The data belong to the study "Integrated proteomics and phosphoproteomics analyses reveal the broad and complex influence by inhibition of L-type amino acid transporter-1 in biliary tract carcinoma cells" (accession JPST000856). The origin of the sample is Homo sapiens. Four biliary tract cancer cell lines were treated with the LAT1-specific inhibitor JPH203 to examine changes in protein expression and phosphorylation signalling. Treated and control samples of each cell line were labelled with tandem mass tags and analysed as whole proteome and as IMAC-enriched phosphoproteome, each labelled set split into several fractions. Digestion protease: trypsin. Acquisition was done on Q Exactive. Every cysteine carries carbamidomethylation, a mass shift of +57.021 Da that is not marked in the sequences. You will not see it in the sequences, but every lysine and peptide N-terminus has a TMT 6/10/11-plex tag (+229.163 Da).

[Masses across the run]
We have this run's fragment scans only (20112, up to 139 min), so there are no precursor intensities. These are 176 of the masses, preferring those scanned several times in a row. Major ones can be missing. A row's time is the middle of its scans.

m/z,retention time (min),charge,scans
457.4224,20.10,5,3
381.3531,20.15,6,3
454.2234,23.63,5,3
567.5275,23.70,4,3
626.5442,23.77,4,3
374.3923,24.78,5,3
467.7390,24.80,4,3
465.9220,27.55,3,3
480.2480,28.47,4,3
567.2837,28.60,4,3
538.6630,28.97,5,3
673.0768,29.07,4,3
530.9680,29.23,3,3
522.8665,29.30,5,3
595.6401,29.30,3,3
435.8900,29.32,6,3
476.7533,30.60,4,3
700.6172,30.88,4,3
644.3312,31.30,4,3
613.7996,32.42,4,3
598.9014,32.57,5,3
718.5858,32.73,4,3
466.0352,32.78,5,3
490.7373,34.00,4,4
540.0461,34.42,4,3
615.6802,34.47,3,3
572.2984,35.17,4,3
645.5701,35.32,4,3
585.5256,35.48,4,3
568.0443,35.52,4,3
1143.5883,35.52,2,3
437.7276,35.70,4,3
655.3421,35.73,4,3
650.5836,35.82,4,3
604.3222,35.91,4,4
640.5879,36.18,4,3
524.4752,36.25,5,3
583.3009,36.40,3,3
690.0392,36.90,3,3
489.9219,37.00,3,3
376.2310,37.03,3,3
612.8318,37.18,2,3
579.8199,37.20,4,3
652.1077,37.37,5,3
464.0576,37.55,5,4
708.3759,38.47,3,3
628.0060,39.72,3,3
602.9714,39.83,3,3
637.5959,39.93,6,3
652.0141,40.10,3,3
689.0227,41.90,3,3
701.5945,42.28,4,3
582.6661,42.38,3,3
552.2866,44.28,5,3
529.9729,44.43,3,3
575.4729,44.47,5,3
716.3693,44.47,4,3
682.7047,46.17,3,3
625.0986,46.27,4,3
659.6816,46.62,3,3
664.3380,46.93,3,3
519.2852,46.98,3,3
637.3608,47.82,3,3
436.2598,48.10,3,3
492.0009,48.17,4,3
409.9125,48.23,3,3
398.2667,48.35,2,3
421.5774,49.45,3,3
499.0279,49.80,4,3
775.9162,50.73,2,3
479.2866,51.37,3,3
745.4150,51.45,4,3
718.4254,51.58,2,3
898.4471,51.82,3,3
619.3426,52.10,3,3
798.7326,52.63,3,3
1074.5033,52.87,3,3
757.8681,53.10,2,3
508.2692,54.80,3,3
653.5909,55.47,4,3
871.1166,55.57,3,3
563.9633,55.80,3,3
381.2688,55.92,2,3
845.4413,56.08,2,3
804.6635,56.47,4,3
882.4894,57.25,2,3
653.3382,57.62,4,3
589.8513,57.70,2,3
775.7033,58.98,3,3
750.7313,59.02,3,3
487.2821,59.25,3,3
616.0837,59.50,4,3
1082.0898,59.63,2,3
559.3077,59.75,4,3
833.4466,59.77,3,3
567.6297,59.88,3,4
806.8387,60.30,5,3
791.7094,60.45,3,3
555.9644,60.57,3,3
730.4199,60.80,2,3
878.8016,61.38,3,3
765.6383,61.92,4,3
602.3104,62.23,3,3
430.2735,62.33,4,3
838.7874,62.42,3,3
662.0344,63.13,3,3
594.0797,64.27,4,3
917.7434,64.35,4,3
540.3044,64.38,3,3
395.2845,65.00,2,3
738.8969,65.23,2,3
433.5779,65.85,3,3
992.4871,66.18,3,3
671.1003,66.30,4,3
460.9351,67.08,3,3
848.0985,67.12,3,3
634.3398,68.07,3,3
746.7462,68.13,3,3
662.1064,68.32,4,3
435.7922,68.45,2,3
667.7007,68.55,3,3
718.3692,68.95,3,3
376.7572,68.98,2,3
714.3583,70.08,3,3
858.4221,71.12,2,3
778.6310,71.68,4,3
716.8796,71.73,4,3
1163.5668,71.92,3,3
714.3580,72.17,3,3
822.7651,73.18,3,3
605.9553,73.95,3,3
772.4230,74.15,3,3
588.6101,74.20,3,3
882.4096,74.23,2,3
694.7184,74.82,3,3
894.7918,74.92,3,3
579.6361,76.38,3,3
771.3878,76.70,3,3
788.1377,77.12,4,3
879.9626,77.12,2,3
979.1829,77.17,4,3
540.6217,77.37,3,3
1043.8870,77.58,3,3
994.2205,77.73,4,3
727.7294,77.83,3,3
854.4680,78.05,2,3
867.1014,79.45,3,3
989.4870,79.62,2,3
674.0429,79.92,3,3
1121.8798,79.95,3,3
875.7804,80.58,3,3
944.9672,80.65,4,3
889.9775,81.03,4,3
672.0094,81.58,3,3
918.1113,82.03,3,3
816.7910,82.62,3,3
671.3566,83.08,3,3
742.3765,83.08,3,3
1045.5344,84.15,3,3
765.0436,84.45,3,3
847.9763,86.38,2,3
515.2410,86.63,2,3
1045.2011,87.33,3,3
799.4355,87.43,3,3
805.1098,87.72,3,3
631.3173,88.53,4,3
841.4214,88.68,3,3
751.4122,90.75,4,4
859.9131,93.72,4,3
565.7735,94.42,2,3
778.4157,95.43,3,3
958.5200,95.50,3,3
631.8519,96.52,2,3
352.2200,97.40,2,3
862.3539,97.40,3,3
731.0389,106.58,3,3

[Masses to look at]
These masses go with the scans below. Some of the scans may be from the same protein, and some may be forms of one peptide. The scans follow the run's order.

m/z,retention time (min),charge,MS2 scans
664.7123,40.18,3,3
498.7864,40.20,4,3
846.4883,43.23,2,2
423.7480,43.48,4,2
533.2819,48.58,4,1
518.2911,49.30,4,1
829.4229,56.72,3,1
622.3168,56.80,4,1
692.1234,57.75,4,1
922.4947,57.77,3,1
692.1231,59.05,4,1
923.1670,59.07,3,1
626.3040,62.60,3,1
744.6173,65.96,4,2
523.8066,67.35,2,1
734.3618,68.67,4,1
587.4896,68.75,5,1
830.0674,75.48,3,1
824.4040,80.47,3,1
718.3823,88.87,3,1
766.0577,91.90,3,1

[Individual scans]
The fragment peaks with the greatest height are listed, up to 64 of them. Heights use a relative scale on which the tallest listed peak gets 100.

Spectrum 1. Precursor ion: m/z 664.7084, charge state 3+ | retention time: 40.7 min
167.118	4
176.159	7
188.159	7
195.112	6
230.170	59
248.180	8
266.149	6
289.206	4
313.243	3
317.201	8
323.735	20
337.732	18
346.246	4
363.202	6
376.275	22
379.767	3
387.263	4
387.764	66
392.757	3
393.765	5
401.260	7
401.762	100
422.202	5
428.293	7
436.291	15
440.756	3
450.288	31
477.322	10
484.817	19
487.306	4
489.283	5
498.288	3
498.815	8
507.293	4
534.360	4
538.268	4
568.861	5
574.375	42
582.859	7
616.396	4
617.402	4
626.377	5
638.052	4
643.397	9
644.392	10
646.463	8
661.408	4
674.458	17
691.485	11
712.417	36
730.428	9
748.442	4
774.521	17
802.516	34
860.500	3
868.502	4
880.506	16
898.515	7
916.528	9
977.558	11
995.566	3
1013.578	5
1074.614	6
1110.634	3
Explained peaks: 376.275 y1 +K, 477.322 y2 +T, 574.375 y3 +P, 317.201 b1 +S, 674.458 b2 +K, 337.732 b2++, 802.516 b3 +Q, 401.762 b3++, 450.288 b4++ +P, 498.815 b5++ +P, 582.859 b7++ +PA, 626.377 b8++ +S, 643.397 y4-H3PO4, 730.428 y5-H3PO4, 898.515 y7-H3PO4, 995.566 y8-H3PO4, 498.288 y8-H3PO4++, 538.268 y8-H2O++, 392.757 b3-H2O++, 289.206 a1, 646.463 a2, 774.521 a3, 167.118 internal-PP-CO, 195.112 internal-PP, 266.149 internal-PPA, 363.202 internal-PPPA, 230.170 intact tag
Likeliest peptide: SKQPPPASS(+79.97)PTK (prob. 85%) / SKQPPPAS(+79.97)SPTK (prob. 15%)
The peaks do not settle the modification site.

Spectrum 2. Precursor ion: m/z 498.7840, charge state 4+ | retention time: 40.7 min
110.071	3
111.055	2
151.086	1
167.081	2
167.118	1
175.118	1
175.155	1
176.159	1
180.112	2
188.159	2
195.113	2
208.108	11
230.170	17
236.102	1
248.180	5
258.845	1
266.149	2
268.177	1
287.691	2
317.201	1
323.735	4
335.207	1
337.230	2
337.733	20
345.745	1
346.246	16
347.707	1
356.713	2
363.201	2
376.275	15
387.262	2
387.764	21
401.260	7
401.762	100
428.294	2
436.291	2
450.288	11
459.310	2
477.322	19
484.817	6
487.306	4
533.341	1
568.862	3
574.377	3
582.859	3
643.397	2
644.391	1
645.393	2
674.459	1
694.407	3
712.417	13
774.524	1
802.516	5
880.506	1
The same neutral mass as scan 1, at another charge and at about the same time. Recurring here: scan 1's b2++, b3, b3++, b4++, b7++, y1, y2 and y3.
Explained peaks: 376.275 y1 +K, 477.322 y2 +T, 574.377 y3 +P, 287.691 y3++, 317.201 b1 +S, 674.459 b2 +K, 337.733 b2++, 802.516 b3 +Q, 401.762 b3++, 450.288 b4++ +P, 582.859 b7++ +PPA, 459.310 y2-H2O, 643.397 y4-H3PO4, 774.524 a3, 167.118 internal-PP-CO, 195.113 internal-PP, 266.149 internal-PPA, 363.201 internal-PPPA, 230.170 intact tag
Likeliest peptide: SKQPPPASS(+79.97)PTK (prob. 85%) / SKQPPPAS(+79.97)SPTK (prob. 15%)
The peaks do not settle the modification site.

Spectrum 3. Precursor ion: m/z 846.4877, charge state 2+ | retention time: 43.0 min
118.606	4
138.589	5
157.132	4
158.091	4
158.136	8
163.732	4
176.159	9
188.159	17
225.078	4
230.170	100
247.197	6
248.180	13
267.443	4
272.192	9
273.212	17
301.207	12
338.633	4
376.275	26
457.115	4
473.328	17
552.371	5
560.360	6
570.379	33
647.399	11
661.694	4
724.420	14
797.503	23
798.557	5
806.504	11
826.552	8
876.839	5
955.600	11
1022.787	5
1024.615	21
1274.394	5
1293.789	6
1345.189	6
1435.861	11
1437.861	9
Explained peaks: 376.275 y1 +K, 473.328 y2 +P, 570.379 y3 +P, 301.207 b1 +A, 826.552 b4 +PAK, 955.600 b5 +E, 552.371 y3-H2O, 1293.789 y8-H3PO4, 647.399 y8-H3PO4++, 1024.615 b6-H3PO4, 273.212 a1, 798.557 a4, 797.503 p-H3PO4++, 230.170 intact tag
Likeliest peptide: APAKES(+79.97)PPK (prob. 99%)

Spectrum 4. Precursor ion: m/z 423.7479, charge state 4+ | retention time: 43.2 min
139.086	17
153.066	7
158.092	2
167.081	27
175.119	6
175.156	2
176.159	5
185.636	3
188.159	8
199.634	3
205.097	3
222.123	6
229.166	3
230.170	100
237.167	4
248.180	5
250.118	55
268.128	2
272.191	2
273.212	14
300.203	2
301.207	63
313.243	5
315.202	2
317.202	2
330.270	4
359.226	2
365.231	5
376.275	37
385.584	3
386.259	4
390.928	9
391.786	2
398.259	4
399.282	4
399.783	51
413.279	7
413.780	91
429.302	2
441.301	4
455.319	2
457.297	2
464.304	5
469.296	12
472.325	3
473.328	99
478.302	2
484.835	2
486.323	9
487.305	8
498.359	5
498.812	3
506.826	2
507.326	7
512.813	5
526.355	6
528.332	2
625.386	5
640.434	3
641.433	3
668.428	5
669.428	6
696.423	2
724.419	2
The same neutral mass as scan 3, at another charge and at about the same time. Shared peaks include that scan's b1, y1 and y2.
Explained peaks: 376.275 y1 +K, 473.328 y2 +P, 237.167 y2++, 301.207 b1 +A, 398.259 b2 +P, 469.296 b3 +A, 413.780 b4++ +K, 478.302 b5++ +E, 455.319 y2-H2O, 512.813 b6-H3PO4++, 273.212 a1, 441.301 a3, 429.302 internal-AK, 487.305 internal-KE, 526.355 internal-PAK, 230.170 intact tag
Likeliest peptide: APAKES(+79.97)PPK (prob. 99%)

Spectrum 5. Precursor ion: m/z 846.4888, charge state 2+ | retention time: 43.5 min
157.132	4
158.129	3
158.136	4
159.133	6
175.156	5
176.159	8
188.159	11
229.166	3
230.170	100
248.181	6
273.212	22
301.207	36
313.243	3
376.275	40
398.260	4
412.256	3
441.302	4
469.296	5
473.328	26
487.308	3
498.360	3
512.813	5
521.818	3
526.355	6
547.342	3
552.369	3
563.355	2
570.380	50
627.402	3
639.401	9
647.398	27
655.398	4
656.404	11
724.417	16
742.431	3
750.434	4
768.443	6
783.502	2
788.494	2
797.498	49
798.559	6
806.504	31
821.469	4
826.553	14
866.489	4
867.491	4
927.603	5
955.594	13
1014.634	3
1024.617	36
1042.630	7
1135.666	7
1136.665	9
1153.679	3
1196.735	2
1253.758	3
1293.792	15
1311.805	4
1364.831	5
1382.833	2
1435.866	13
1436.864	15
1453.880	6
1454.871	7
The same neutral mass as scan 4, at another charge and at about the same time. The peaks in common include scan 4's b1, b2, b3, y1 and y2.
Explained peaks: 376.275 y1 +K, 473.328 y2 +P, 570.380 y3 +P, 301.207 b1 +A, 398.260 b2 +P, 469.296 b3 +A, 826.553 b4 +K, 955.594 b5 +E, 552.369 y3-H2O, 639.401 y4-H3PO4, 768.443 y5-H3PO4, 563.355 y6-H3PO4++, 1196.735 y7-H3PO4, 1293.792 y8-H3PO4, 647.398 y8-H3PO4++, 1024.617 b6-H3PO4, 512.813 b6-H3PO4++, 273.212 a1, 441.302 a3, 798.559 a4, 927.603 a5, 797.498 p-H3PO4++, 487.308 internal-KE, 526.355 internal-PAK, 655.398 internal-PAKE, 230.170 intact tag
Likeliest peptide: APAKES(+79.97)PPK (prob. 99%)

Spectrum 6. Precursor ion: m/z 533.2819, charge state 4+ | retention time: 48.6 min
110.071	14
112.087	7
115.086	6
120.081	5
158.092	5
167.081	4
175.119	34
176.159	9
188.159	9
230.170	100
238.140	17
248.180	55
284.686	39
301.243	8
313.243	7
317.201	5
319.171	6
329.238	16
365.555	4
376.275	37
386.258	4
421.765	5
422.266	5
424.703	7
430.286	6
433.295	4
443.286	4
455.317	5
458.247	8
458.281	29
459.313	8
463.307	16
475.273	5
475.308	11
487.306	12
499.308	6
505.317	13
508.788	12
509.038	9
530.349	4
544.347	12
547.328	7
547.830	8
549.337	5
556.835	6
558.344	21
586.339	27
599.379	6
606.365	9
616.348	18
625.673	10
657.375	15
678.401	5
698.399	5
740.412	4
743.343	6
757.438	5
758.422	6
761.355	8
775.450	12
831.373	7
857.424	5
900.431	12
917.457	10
Explained peaks: 175.119 y1 +R, 475.273 y4 +SGR, 238.140 y4++, 329.238 b1 +V, 458.281 b2 +E, 586.339 b3 +Q, 657.375 b4 +A, 758.422 b5 +T, 558.344 b6++ +K, 158.092 y1-NH3, 458.247 y4-NH3, 917.457 y8-H3PO4, 740.412 b5-H2O, 549.337 b6-H2O++, 301.243 a1, 430.286 a2, 508.788 p-H3PO4++++, 530.349 internal-ATK, 112.087 imm R-NH3, 120.081 imm F, 230.170 intact tag, 509.038 p-H3PO4++++ M+1
Likeliest peptide: VEQATKPS(+79.97)FESGRR (prob. 95%)

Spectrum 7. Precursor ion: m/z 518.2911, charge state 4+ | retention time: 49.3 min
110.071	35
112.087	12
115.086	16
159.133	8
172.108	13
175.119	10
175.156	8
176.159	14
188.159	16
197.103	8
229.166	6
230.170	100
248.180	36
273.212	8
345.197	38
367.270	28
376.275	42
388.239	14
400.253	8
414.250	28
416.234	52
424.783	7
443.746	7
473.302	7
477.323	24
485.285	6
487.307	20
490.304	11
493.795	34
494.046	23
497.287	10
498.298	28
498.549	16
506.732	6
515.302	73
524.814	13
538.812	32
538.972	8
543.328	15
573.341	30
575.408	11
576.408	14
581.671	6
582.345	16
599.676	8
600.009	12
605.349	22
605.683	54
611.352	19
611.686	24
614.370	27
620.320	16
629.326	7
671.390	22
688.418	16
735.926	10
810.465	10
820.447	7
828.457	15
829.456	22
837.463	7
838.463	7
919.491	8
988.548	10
Explained peaks: 376.275 y1 +K, 367.270 y2++ +K, 424.783 y3++ +D, 490.304 y4++ +M, 345.197 b1 +D, 416.234 b2 +A, 515.302 b3 +V, 614.370 b4 +V, 671.390 b5 +G, 414.250 b6++ +R, 524.814 y5-H3PO4++, 573.341 y6-H3PO4++, 497.287 b3-H2O, 810.465 b6-NH3, 620.320 b10-H3PO4++, 388.239 a2, 487.307 a3, 493.795 p-H3PO4++++, 112.087 imm R-NH3, 230.170 intact tag, 494.046 p-H3PO4++++ M+1
Likeliest peptide: DAVVGRPS(+79.97)MDKK (prob. 99%)

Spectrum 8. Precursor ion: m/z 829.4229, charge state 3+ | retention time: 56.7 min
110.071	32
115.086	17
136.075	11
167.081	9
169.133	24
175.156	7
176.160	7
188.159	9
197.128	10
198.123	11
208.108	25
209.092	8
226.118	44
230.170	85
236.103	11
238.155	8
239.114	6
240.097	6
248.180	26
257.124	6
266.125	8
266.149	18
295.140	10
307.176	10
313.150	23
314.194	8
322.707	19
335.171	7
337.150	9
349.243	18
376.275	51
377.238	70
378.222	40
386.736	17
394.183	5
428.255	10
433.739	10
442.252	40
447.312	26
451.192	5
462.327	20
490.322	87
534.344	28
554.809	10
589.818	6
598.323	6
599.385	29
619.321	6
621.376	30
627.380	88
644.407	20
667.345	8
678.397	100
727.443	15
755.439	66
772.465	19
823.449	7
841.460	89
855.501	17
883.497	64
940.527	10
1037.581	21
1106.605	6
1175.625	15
Explained peaks: 376.275 y1 +K, 447.312 y2 +A, 534.344 y3 +S, 621.376 y4 +S, 678.397 y5 +G, 841.460 y6 +Y, 940.527 y7 +V, 1037.581 y8 +P, 377.238 b1 +F, 490.322 b2 +I, 627.380 b3 +H, 314.194 b3++, 755.439 b4 +Q, 378.222 b4++, 883.497 b5 +Q, 442.252 b5++, 554.809 b7++ +PQ, 598.323 b8++ +S, 823.449 y6-H2O, 1106.605 y9-H3PO4, 433.739 b5-NH3++, 349.243 a1, 462.327 a2, 599.385 a3, 727.443 a4, 855.501 a5, 169.133 internal-PV-CO, 197.128 internal-PV, 198.123 internal-QP-CO, 226.118 internal-QP, 257.124 internal-QQ, 266.125 internal-HQ, 295.140 internal-PQS-H2O, 313.150 internal-PQS, 394.183 internal-HQQ, 110.071 imm H, 136.075 imm Y, 230.170 intact tag
Likeliest peptide: FIHQQPQSSS(+79.97)PVYGSSAK (prob. 85%) / FIHQQPQSS(+79.97)SPVYGSSAK (prob. 10%)
The peaks do not settle the modification site.

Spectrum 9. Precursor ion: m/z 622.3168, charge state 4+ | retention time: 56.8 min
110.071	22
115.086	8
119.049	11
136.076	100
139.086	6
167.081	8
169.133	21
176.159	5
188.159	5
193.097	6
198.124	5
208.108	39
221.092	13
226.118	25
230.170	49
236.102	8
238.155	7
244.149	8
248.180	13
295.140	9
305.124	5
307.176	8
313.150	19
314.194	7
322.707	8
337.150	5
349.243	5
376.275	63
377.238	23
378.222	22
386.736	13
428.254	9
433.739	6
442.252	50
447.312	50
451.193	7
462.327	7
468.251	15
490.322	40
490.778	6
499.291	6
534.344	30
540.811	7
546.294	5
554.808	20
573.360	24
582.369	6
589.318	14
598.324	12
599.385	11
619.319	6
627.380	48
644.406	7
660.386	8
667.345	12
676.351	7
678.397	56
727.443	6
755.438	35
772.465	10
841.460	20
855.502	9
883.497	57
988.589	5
The same neutral mass as scan 8, at another charge and at about the same time. The peaks in common include that scan's b5++, b7++, b8++, y1, y2, y3, y5 and y6.
Explained peaks: 376.275 y1 +K, 447.312 y2 +A, 534.344 y3 +S, 678.397 y5 +GS, 841.460 y6 +Y, 377.238 b1 +F, 490.322 b2 +I, 627.380 b3 +H, 314.194 b3++, 755.438 b4 +Q, 378.222 b4++, 883.497 b5 +Q, 442.252 b5++, 490.778 b6++ +P, 554.808 b7++ +Q, 598.324 b8++ +S, 660.386 y5-H2O, 433.739 b5-NH3++, 546.294 b7-NH3++, 589.318 b8-H2O++, 676.351 b10-H3PO4++, 349.243 a1, 462.327 a2, 599.385 a3, 727.443 a4, 855.502 a5, 193.097 internal-YG-CO, 198.124 internal-QP-CO, 221.092 internal-YG, 226.118 internal-QP, 295.140 internal-PQS-H2O, 313.150 internal-PQS, 110.071 imm H, 136.076 imm Y, 230.170 intact tag
Likeliest peptide: FIHQQPQSSS(+79.97)PVYGSSAK (prob. 55%) / FIHQQPQS(+79.97)SSPVYGSSAK (prob. 25%) / FIHQQPQSS(+79.97)SPVYGSSAK (prob. 15%)
The peaks do not settle the modification site.

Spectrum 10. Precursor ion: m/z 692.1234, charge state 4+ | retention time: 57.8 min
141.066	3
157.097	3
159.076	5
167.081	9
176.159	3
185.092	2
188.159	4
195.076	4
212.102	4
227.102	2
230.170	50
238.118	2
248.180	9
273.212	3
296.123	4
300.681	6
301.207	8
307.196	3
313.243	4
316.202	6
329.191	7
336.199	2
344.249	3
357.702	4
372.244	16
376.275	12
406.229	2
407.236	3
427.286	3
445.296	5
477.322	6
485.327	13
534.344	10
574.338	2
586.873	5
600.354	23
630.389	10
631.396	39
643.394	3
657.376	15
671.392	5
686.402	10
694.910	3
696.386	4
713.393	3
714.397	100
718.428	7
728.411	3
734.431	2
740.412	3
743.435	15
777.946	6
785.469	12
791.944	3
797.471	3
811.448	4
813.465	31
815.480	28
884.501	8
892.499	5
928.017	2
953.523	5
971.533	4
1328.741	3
Explained peaks: 376.275 y1 +K, 477.322 y2 +T, 534.344 y3 +G, 631.396 y4 +P, 316.202 y4++, 718.428 y5 +S, 815.480 y6 +P, 586.873 y7++ +K, 630.389 y8++ +S, 694.910 y9++ +E, 743.435 y10++ +P, 301.207 b1 +A, 372.244 b2 +A, 485.327 b3 +L, 600.354 b4 +D, 657.376 b5 +G, 714.397 b6 +G, 813.465 b7 +V, 884.501 b8 +A, 971.533 b9 +S, 307.196 y4-H2O++, 797.471 y6-H2O, 686.402 y9-NH3++, 734.431 y10-H2O++, 777.946 y11-H3PO4++, 892.499 y14-H3PO4++, 928.017 y15-H3PO4++, 696.386 b6-H2O, 953.523 b9-H2O, 273.212 a1, 344.249 a2, 785.469 a7, 141.066 internal-AS-H2O, 157.097 internal-GV, 159.076 internal-AS, 167.081 internal-PS-H2O, 185.092 internal-PS, 227.102 internal-PE, 427.286 internal-SK-H2O, 445.296 internal-SK, 574.338 internal-ESK, 671.392 internal-PESK, 230.170 intact tag
Likeliest peptide: AALDGGVASAAS(+79.97)PESKPSPGTK (prob. 99%)

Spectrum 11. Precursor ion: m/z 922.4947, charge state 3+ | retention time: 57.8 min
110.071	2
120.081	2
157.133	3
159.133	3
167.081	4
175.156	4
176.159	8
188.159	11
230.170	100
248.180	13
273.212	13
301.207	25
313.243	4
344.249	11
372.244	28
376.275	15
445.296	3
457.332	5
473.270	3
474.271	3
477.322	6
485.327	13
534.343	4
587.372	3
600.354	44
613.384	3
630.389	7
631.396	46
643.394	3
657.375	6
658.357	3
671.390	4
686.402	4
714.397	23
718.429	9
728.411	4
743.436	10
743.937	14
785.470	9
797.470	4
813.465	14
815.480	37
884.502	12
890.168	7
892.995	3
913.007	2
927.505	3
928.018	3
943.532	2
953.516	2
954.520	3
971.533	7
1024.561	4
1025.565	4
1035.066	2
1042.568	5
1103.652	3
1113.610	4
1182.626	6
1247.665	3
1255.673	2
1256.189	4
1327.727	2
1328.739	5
Same neutral mass as scan 10, in a different charge state and at about the same time. Shared peaks include scan 10's y1, y2, y3, y4, y5, y6, y8++ and y10++.
Explained peaks: 376.275 y1 +K, 477.322 y2 +T, 534.343 y3 +G, 631.396 y4 +P, 718.429 y5 +S, 815.480 y6 +P, 630.389 y8++ +SK, 743.436 y10++ +PE, 301.207 b1 +A, 372.244 b2 +A, 485.327 b3 +L, 600.354 b4 +D, 657.375 b5 +G, 714.397 b6 +G, 813.465 b7 +V, 884.502 b8 +A, 971.533 b9 +S, 1042.568 b10 +A, 1113.610 b11 +A, 613.384 y4-H2O, 797.470 y6-H2O, 686.402 y9-NH3++, 928.018 y15-H3PO4++, 953.516 b9-H2O, 1024.561 b10-H2O, 1182.626 b12-H3PO4, 273.212 a1, 344.249 a2, 457.332 a3, 785.470 a7, 445.296 internal-SK, 671.390 internal-PESK, 230.170 intact tag, 743.937 y10++ M+1, 1025.565 b10-H2O M+1
Likeliest peptide: AALDGGVASAAS(+79.97)PESKPSPGTK (prob. 99%)

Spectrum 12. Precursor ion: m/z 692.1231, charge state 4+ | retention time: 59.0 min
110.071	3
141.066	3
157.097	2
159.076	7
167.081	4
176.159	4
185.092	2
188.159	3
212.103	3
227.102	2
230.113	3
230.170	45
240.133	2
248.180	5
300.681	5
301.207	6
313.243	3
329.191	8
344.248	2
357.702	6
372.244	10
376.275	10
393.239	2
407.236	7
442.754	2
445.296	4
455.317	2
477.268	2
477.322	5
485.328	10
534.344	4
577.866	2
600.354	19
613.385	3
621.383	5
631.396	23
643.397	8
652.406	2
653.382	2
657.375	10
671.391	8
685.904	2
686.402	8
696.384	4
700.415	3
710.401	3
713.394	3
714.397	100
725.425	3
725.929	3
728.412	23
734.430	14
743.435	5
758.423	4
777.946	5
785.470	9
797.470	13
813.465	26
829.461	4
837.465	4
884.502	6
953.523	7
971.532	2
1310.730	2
The same neutral mass as scan 11, in a different charge state. A modification may sit on another residue here, which would move the fragments between the two sites. Recurring here: that scan's b6, b7, b8, b9, y1, y2, y3 and y4.
Explained peaks: 376.275 y1 +K, 477.322 y2 +T, 534.344 y3 +G, 631.396 y4 +P, 301.207 b1 +A, 372.244 b2 +A, 485.328 b3 +L, 600.354 b4 +D, 657.375 b5 +G, 714.397 b6 +G, 813.465 b7 +V, 884.502 b8 +A, 971.532 b9 +S, 613.385 y4-H2O, 700.415 y5-H3PO4, 797.470 y6-H3PO4, 577.866 y7-H3PO4++, 621.383 y8-H3PO4++, 685.904 y9-H3PO4++, 734.430 y10-H3PO4++, 777.946 y11-H3PO4++, 696.384 b6-H2O, 953.523 b9-H2O, 344.248 a2, 686.402 a6, 785.470 a7, 141.066 internal-AS-H2O, 157.097 internal-GV, 159.076 internal-AS, 167.081 internal-SP-H2O, 185.092 internal-SP, 212.103 internal-ASA-H2O, 227.102 internal-PE, 230.113 internal-ASA, 445.296 internal-SK, 455.317 internal-KP, 671.391 internal-PESK, 230.170 intact tag
Likeliest peptide: AALDGGVASAASPESKPS(+79.97)PGTK (prob. 99%)

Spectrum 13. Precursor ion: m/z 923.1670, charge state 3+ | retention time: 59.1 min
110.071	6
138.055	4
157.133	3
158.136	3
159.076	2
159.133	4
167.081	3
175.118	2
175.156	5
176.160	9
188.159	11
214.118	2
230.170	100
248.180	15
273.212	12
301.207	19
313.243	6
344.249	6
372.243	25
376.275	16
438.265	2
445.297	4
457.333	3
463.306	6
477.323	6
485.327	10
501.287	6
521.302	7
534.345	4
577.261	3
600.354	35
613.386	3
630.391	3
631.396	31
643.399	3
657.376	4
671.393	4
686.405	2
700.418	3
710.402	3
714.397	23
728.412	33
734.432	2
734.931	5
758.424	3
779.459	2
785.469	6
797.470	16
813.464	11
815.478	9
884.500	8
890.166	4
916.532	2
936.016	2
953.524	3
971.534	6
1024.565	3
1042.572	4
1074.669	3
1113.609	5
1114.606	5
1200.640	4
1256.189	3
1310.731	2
Explained peaks: 376.275 y1 +K, 477.323 y2 +T, 534.345 y3 +G, 631.396 y4 +P, 301.207 b1 +A, 372.243 b2 +A, 485.327 b3 +L, 600.354 b4 +D, 657.376 b5 +G, 714.397 b6 +G, 813.464 b7 +V, 884.500 b8 +A, 971.534 b9 +S, 1042.572 b10 +A, 1113.609 b11 +A, 1200.640 b12 +S, 936.016 b16++, 613.386 y4-H2O, 700.418 y5-H3PO4, 797.470 y6-H3PO4, 734.432 y10-H3PO4++, 953.524 b9-H2O, 1024.565 b10-H2O, 273.212 a1, 344.249 a2, 457.333 a3, 686.405 a6, 785.469 a7, 159.076 internal-AS, 214.118 internal-GGV, 445.297 internal-SK, 671.393 internal-PESK, 230.170 intact tag, 734.931 y10-H3PO4++ M+1, 1114.606 b11 M+1
Likeliest peptide: AALDGGVASAASPESKPS(+79.97)PGTK as its M+2 isotope (prob. 95%)

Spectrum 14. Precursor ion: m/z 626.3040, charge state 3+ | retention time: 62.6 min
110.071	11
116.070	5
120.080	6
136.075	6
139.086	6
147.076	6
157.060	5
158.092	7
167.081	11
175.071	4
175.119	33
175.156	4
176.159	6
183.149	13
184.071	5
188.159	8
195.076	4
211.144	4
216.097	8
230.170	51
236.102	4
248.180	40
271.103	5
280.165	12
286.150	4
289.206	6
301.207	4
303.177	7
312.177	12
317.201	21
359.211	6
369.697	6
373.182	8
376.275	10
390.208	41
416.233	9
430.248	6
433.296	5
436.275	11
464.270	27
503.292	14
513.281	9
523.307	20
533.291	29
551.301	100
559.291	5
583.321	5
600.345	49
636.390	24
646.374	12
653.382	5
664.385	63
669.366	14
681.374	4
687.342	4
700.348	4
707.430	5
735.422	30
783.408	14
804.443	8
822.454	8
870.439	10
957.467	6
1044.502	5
Explained peaks: 175.119 y1 +R, 303.177 y2 +Q, 390.208 y3 +S, 503.292 y4 +I, 600.345 y5 +P, 317.201 b1 +S, 464.270 b2 +F, 551.301 b3 +S, 664.385 b4 +L, 735.422 b5 +A, 822.454 b6 +S, 158.092 y1-NH3, 286.150 y2-NH3, 373.182 y3-NH3, 583.321 y5-NH3, 669.366 y6-H3PO4, 783.408 y7-H3PO4, 870.439 y8-H3PO4, 957.467 y9-H3PO4, 1044.502 y10-H3PO4, 533.291 b3-H2O, 646.374 b4-H2O, 804.443 b6-H2O, 289.206 a1, 436.275 a2, 523.307 a3, 636.390 a4, 707.430 a5, 147.076 internal-SS-CO, 157.060 internal-SS-H2O, 175.071 internal-SS, 183.149 internal-PI-CO, 211.144 internal-PI, 216.097 internal-SQ, 120.080 imm F, 230.170 intact tag
Likeliest peptide: SFSLASSSNS(+79.97)PISQR (prob. 99%)

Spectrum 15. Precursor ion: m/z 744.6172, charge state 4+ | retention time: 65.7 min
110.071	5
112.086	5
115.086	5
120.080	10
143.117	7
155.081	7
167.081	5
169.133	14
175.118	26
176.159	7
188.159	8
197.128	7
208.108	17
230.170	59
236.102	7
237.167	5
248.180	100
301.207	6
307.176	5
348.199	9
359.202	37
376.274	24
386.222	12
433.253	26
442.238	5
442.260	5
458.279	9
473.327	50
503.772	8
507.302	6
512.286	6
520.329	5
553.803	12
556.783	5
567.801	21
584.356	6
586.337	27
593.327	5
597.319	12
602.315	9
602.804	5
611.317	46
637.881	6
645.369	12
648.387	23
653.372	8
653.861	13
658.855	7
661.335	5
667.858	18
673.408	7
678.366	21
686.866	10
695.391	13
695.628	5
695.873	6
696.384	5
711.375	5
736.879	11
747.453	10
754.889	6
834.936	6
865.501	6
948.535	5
Explained peaks: no assignments
Likeliest peptide: unknown

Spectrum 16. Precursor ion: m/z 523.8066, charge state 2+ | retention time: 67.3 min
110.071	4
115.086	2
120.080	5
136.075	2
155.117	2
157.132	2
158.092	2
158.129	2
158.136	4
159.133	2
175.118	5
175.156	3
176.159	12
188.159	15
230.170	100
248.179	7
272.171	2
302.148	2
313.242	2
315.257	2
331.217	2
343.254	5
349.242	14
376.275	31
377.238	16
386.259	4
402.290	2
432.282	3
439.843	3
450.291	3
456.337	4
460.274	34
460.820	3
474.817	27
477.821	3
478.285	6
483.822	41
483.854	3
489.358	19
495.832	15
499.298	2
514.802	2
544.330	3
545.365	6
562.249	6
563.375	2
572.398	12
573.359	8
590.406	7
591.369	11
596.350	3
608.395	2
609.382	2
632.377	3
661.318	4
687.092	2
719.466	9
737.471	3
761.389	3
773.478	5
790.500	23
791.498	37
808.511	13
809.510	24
Explained peaks: no assignments
Likeliest peptide: none found

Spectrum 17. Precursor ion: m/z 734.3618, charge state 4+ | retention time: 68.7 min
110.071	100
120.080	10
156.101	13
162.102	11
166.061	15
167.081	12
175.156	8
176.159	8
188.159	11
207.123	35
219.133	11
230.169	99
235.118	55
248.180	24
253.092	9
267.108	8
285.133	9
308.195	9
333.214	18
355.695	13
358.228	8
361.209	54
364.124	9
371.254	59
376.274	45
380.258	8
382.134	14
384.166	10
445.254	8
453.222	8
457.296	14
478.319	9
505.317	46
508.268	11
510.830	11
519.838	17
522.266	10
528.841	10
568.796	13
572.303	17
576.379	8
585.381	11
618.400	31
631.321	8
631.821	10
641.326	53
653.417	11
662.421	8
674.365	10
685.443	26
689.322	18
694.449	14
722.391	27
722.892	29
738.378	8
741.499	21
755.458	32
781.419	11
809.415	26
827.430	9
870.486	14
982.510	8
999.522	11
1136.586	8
Explained peaks: 376.274 y1 +K, 505.317 y2 +E, 618.400 y3 +L, 755.458 y4 +H, 870.486 y5 +D, 999.522 y6 +E, 1136.586 y7 +H, 568.796 y7++, 722.391 y10++ +PPI, 361.209 b1 +M, 572.303 b3 +PN, 641.326 b4-H3PO4, 738.378 b5-H3PO4, 809.415 b6-H3PO4, 522.266 b8-H3PO4++, 631.321 b10-H3PO4++, 333.214 a1, 207.123 internal-PH-CO, 235.118 internal-PH, 253.092 internal-DH, 267.108 internal-HE, 285.133 internal-HF, 308.195 internal-PPI, 364.124 internal-HED-H2O, 382.134 internal-HED, 445.254 internal-PPIH, 453.222 internal-APHF, 689.322 internal-PPIHED, 110.071 imm H, 120.080 imm F, 230.169 intact tag, 631.821 b10-H3PO4++ M+1, 722.892 y10++ M+1
Likeliest peptide: MPNS(+79.97)PAPHFAMPPIHEDHLEK as its M+1 isotope (prob. 99%)

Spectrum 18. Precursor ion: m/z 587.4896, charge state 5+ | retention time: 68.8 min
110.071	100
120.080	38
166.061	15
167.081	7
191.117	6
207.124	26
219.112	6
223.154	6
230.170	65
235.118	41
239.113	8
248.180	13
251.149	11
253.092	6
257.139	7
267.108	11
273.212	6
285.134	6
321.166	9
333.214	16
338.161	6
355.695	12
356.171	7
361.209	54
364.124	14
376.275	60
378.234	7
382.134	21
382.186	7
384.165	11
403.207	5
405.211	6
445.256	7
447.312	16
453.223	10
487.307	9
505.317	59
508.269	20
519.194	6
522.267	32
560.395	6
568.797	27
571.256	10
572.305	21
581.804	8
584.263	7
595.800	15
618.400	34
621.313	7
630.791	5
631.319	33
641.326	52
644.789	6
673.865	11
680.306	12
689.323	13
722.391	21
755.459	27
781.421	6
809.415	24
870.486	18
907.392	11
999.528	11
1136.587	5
Explained peaks: 376.275 y1 +K, 505.317 y2 +E, 618.400 y3 +L, 755.459 y4 +H, 378.234 y4++, 870.486 y5 +D, 999.528 y6 +E, 1136.587 y7 +H, 568.797 y7++, 673.865 y9++ +PI, 722.391 y10++ +P, 361.209 b1 +M, 572.305 b3 +PN, 907.392 b6 +S(+79.97)PA, 571.256 b8++ +PH, 644.789 b9++ +F, 680.306 b10++ +A, 487.307 y2-H2O, 641.326 b4-H3PO4, 809.415 b6-H3PO4, 522.267 b8-H3PO4++, 595.800 b9-H3PO4++, 631.319 b10-H3PO4++, 333.214 a1, 191.117 internal-FA-CO, 207.124 internal-PH-CO, 219.112 internal-FA, 223.154 internal-IH-CO, 235.118 internal-PH, 239.113 internal-HE-CO, 251.149 internal-IH, 253.092 internal-DH, 257.139 internal-HF-CO, 267.108 internal-HE, 285.134 internal-HF, 356.171 internal-HFA, 364.124 internal-HED-H2O, 382.134 internal-HED, 382.186 internal-PHF, 403.207 internal-PAPH, 445.256 internal-PPIH, 453.223 internal-APHF, 519.194 internal-HEDH, 584.263 internal-PHFAM, 621.313 internal-PAPHFA, 689.323 internal-PPIHED, 110.071 imm H, 120.080 imm F, 230.170 intact tag
Likeliest peptide: MPNS(+79.97)PAPHFAMPPIHEDHLEK (prob. 99%)

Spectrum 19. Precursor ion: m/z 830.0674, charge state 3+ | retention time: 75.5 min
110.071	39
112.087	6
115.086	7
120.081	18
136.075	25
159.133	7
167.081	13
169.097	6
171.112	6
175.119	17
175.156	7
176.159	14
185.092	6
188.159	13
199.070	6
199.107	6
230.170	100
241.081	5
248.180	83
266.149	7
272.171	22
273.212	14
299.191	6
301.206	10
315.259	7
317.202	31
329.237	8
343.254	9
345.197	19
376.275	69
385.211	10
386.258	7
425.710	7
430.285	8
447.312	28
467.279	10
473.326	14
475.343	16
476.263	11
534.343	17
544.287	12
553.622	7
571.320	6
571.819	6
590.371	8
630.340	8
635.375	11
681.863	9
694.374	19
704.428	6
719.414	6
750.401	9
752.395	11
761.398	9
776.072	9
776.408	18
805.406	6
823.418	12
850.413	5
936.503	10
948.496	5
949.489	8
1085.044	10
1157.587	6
Explained peaks: 376.275 y1 +K, 447.312 y2 +A, 534.343 y3 +S, 694.374 y4 +C, 823.418 y5 +E, 936.503 y6 +L, 345.197 b1 +D, 430.285 y2-NH3, 805.406 y5-H2O, 949.489 y15-H3PO4++, 317.202 a1, 112.087 imm R-NH3, 120.081 imm F, 136.075 imm Y, 230.170 intact tag
Likeliest peptide: DM(+15.99)ANRIS(+79.97)AFGYLECSAK as its M+1 isotope (prob. 60%) / DM(+15.99)ANRISAFGY(+79.97)LECSAK as its M+1 isotope (prob. 35%)
The peaks do not settle the modification site.

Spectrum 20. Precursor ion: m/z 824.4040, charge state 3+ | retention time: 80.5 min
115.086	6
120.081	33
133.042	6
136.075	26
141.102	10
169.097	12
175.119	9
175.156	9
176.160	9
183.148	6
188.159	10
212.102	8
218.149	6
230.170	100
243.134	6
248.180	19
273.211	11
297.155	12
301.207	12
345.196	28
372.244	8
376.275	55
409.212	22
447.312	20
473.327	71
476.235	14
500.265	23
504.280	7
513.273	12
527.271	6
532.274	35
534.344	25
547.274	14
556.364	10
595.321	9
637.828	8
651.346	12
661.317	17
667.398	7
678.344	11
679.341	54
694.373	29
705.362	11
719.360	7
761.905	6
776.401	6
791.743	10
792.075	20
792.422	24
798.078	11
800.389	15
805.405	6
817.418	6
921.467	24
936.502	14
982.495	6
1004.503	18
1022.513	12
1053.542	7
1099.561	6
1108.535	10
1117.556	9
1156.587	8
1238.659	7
Explained peaks: 376.275 y1 +K, 447.312 y2 +A, 534.344 y3 +S, 694.373 y4 +C, 936.502 y6 +LE, 1099.561 y7 +Y, 1156.587 y8 +G, 345.196 b1 +D, 476.235 b2 +M, 547.274 b3 +A, 661.317 b4 +N, 817.418 b5 +R, 409.212 b5++, 805.405 y5-H2O, 679.341 y10-NH3++, 800.389 b5-NH3, 500.265 b7-H3PO4++, 637.828 b10-H3PO4++, 719.360 b11-H3PO4++, 791.743 p-H3PO4+++, 243.134 internal-LE, 120.081 imm F, 133.042 imm C(cam), 136.075 imm Y, 230.170 intact tag, 792.075 p-H3PO4+++ M+1
Likeliest peptide: DMANRIS(+79.97)AFGYLECSAK (prob. 99%)

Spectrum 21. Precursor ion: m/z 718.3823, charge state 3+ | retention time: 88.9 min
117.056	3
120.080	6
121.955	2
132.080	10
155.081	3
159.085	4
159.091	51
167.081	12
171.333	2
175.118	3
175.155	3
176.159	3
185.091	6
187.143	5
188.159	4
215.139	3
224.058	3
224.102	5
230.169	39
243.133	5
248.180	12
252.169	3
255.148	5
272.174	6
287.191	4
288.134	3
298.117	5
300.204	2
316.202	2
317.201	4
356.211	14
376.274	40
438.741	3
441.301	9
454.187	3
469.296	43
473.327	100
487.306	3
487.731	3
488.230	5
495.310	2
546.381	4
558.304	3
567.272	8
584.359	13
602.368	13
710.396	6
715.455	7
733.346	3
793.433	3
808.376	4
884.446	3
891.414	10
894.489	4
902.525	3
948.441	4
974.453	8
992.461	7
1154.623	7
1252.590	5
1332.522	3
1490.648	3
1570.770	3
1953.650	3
Explained peaks: 376.274 y1 +K, 473.327 y2 +P, 602.368 y3 +E, 715.455 y4 +L, 287.191 b1 +G, 454.187 b2 +S(+79.97), 567.272 b3 +L, 808.376 b6 +PSG, 1252.590 b10, 584.359 y3-H2O, 356.211 b2-H3PO4, 469.296 b3-H3PO4, 733.346 b5-H2O, 710.396 b6-H3PO4, 891.414 b7-H2O, 992.461 b8-H2O, 1154.623 b10-H3PO4, 167.081 internal-PS-H2O, 185.091 internal-PS, 187.143 internal-TI-CO, 215.139 internal-TI, 243.133 internal-IE, 159.091 imm W, 230.169 intact tag
Likeliest peptide: GS(+79.97)LPSGTTIEWLEPK (prob. 99%)

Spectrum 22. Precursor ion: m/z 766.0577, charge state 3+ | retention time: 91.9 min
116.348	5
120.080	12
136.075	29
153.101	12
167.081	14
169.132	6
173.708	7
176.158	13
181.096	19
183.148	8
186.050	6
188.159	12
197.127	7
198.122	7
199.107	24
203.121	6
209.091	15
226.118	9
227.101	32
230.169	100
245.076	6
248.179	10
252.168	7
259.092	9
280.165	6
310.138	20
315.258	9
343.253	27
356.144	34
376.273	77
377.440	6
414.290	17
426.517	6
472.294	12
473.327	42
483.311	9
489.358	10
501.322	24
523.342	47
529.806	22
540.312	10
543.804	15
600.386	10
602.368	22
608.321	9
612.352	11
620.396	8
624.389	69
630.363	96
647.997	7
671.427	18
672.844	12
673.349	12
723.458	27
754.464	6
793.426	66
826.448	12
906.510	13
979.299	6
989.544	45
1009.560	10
Explained peaks: 376.273 y1 +K, 523.342 y2 +F, 624.389 y3 +T, 723.458 y4 +V, 343.253 b1 +L, 414.290 b2 +A, 501.322 b3 +S, 630.363 b4 +E, 793.426 b5 +Y, 906.510 b6 +L, 483.311 b3-H2O, 612.352 b4-H2O, 989.544 b7-H3PO4, 315.258 a1, 473.327 a3, 602.368 a4, 199.107 internal-PE-CO, 209.091 internal-PE-H2O, 227.101 internal-PE, 259.092 internal-EE, 356.144 internal-PEE, 120.080 imm F, 136.075 imm Y, 230.169 intact tag
Likeliest peptide: LASEYLT(+79.97)PEEMVTFK (prob. 99%)

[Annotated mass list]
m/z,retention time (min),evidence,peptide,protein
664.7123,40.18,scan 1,SKQPPPASS(+79.97)PTK (site uncertain),CRYBG1
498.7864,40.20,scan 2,SKQPPPASS(+79.97)PTK (site uncertain),CRYBG1
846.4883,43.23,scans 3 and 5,APAKES(+79.97)PPK,CRYBG1
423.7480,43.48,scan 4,APAKES(+79.97)PPK,CRYBG1
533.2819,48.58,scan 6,VEQATKPS(+79.97)FESGRR,RBMX
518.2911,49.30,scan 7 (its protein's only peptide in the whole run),DAVVGRPS(+79.97)MDKK,ATL3 (rests on one peptide)
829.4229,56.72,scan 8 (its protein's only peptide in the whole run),FIHQQPQSSS(+79.97)PVYGSSAK (site uncertain),PXN (rests on one peptide)
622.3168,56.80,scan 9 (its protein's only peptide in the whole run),FIHQQPQSSS(+79.97)PVYGSSAK (site uncertain),PXN (rests on one peptide)
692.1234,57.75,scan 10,AALDGGVASAAS(+79.97)PESKPSPGTK,CRYBG1
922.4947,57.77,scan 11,AALDGGVASAAS(+79.97)PESKPSPGTK,CRYBG1
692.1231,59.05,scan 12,AALDGGVASAASPESKPS(+79.97)PGTK,CRYBG1
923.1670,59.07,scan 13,AALDGGVASAASPESKPS(+79.97)PGTK as its M+2 isotope,CRYBG1
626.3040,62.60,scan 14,SFSLASSSNS(+79.97)PISQR,OSBPL11
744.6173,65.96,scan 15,unknown,-
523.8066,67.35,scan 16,unknown,-
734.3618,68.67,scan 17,MPNS(+79.97)PAPHFAMPPIHEDHLEK as its M+1 isotope,CRYBG1
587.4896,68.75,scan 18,MPNS(+79.97)PAPHFAMPPIHEDHLEK,CRYBG1
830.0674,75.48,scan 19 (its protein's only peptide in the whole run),DM(+15.99)ANRIS(+79.97)AFGYLECSAK as its M+1 isotope (site uncertain),RHOC (rests on one peptide)
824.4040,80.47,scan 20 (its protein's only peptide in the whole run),DMANRIS(+79.97)AFGYLECSAK,RHOC (rests on one peptide)
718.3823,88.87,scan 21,GS(+79.97)LPSGTTIEWLEPK,OSBPL11
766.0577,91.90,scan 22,LASEYLT(+79.97)PEEMVTFK,SART1

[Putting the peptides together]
- Scans 1, 2, 3, 4, 5, 10, 11, 12, 13, 17 and 18: 4 peptides of Beta/gamma crystallin domain-containing protein 1 (CRYBG1, Q9Y4K1). These scans cover residues 472-493, 503-514, 535-543 and 1130-1150 of its 2131 residues.
- Scans 14 and 21: 2 peptides of Oxysterol-binding protein-related protein 11 (OSBPL11, Q9BXB4). These scans cover residues 172-186 and 285-299 of its 747 residues.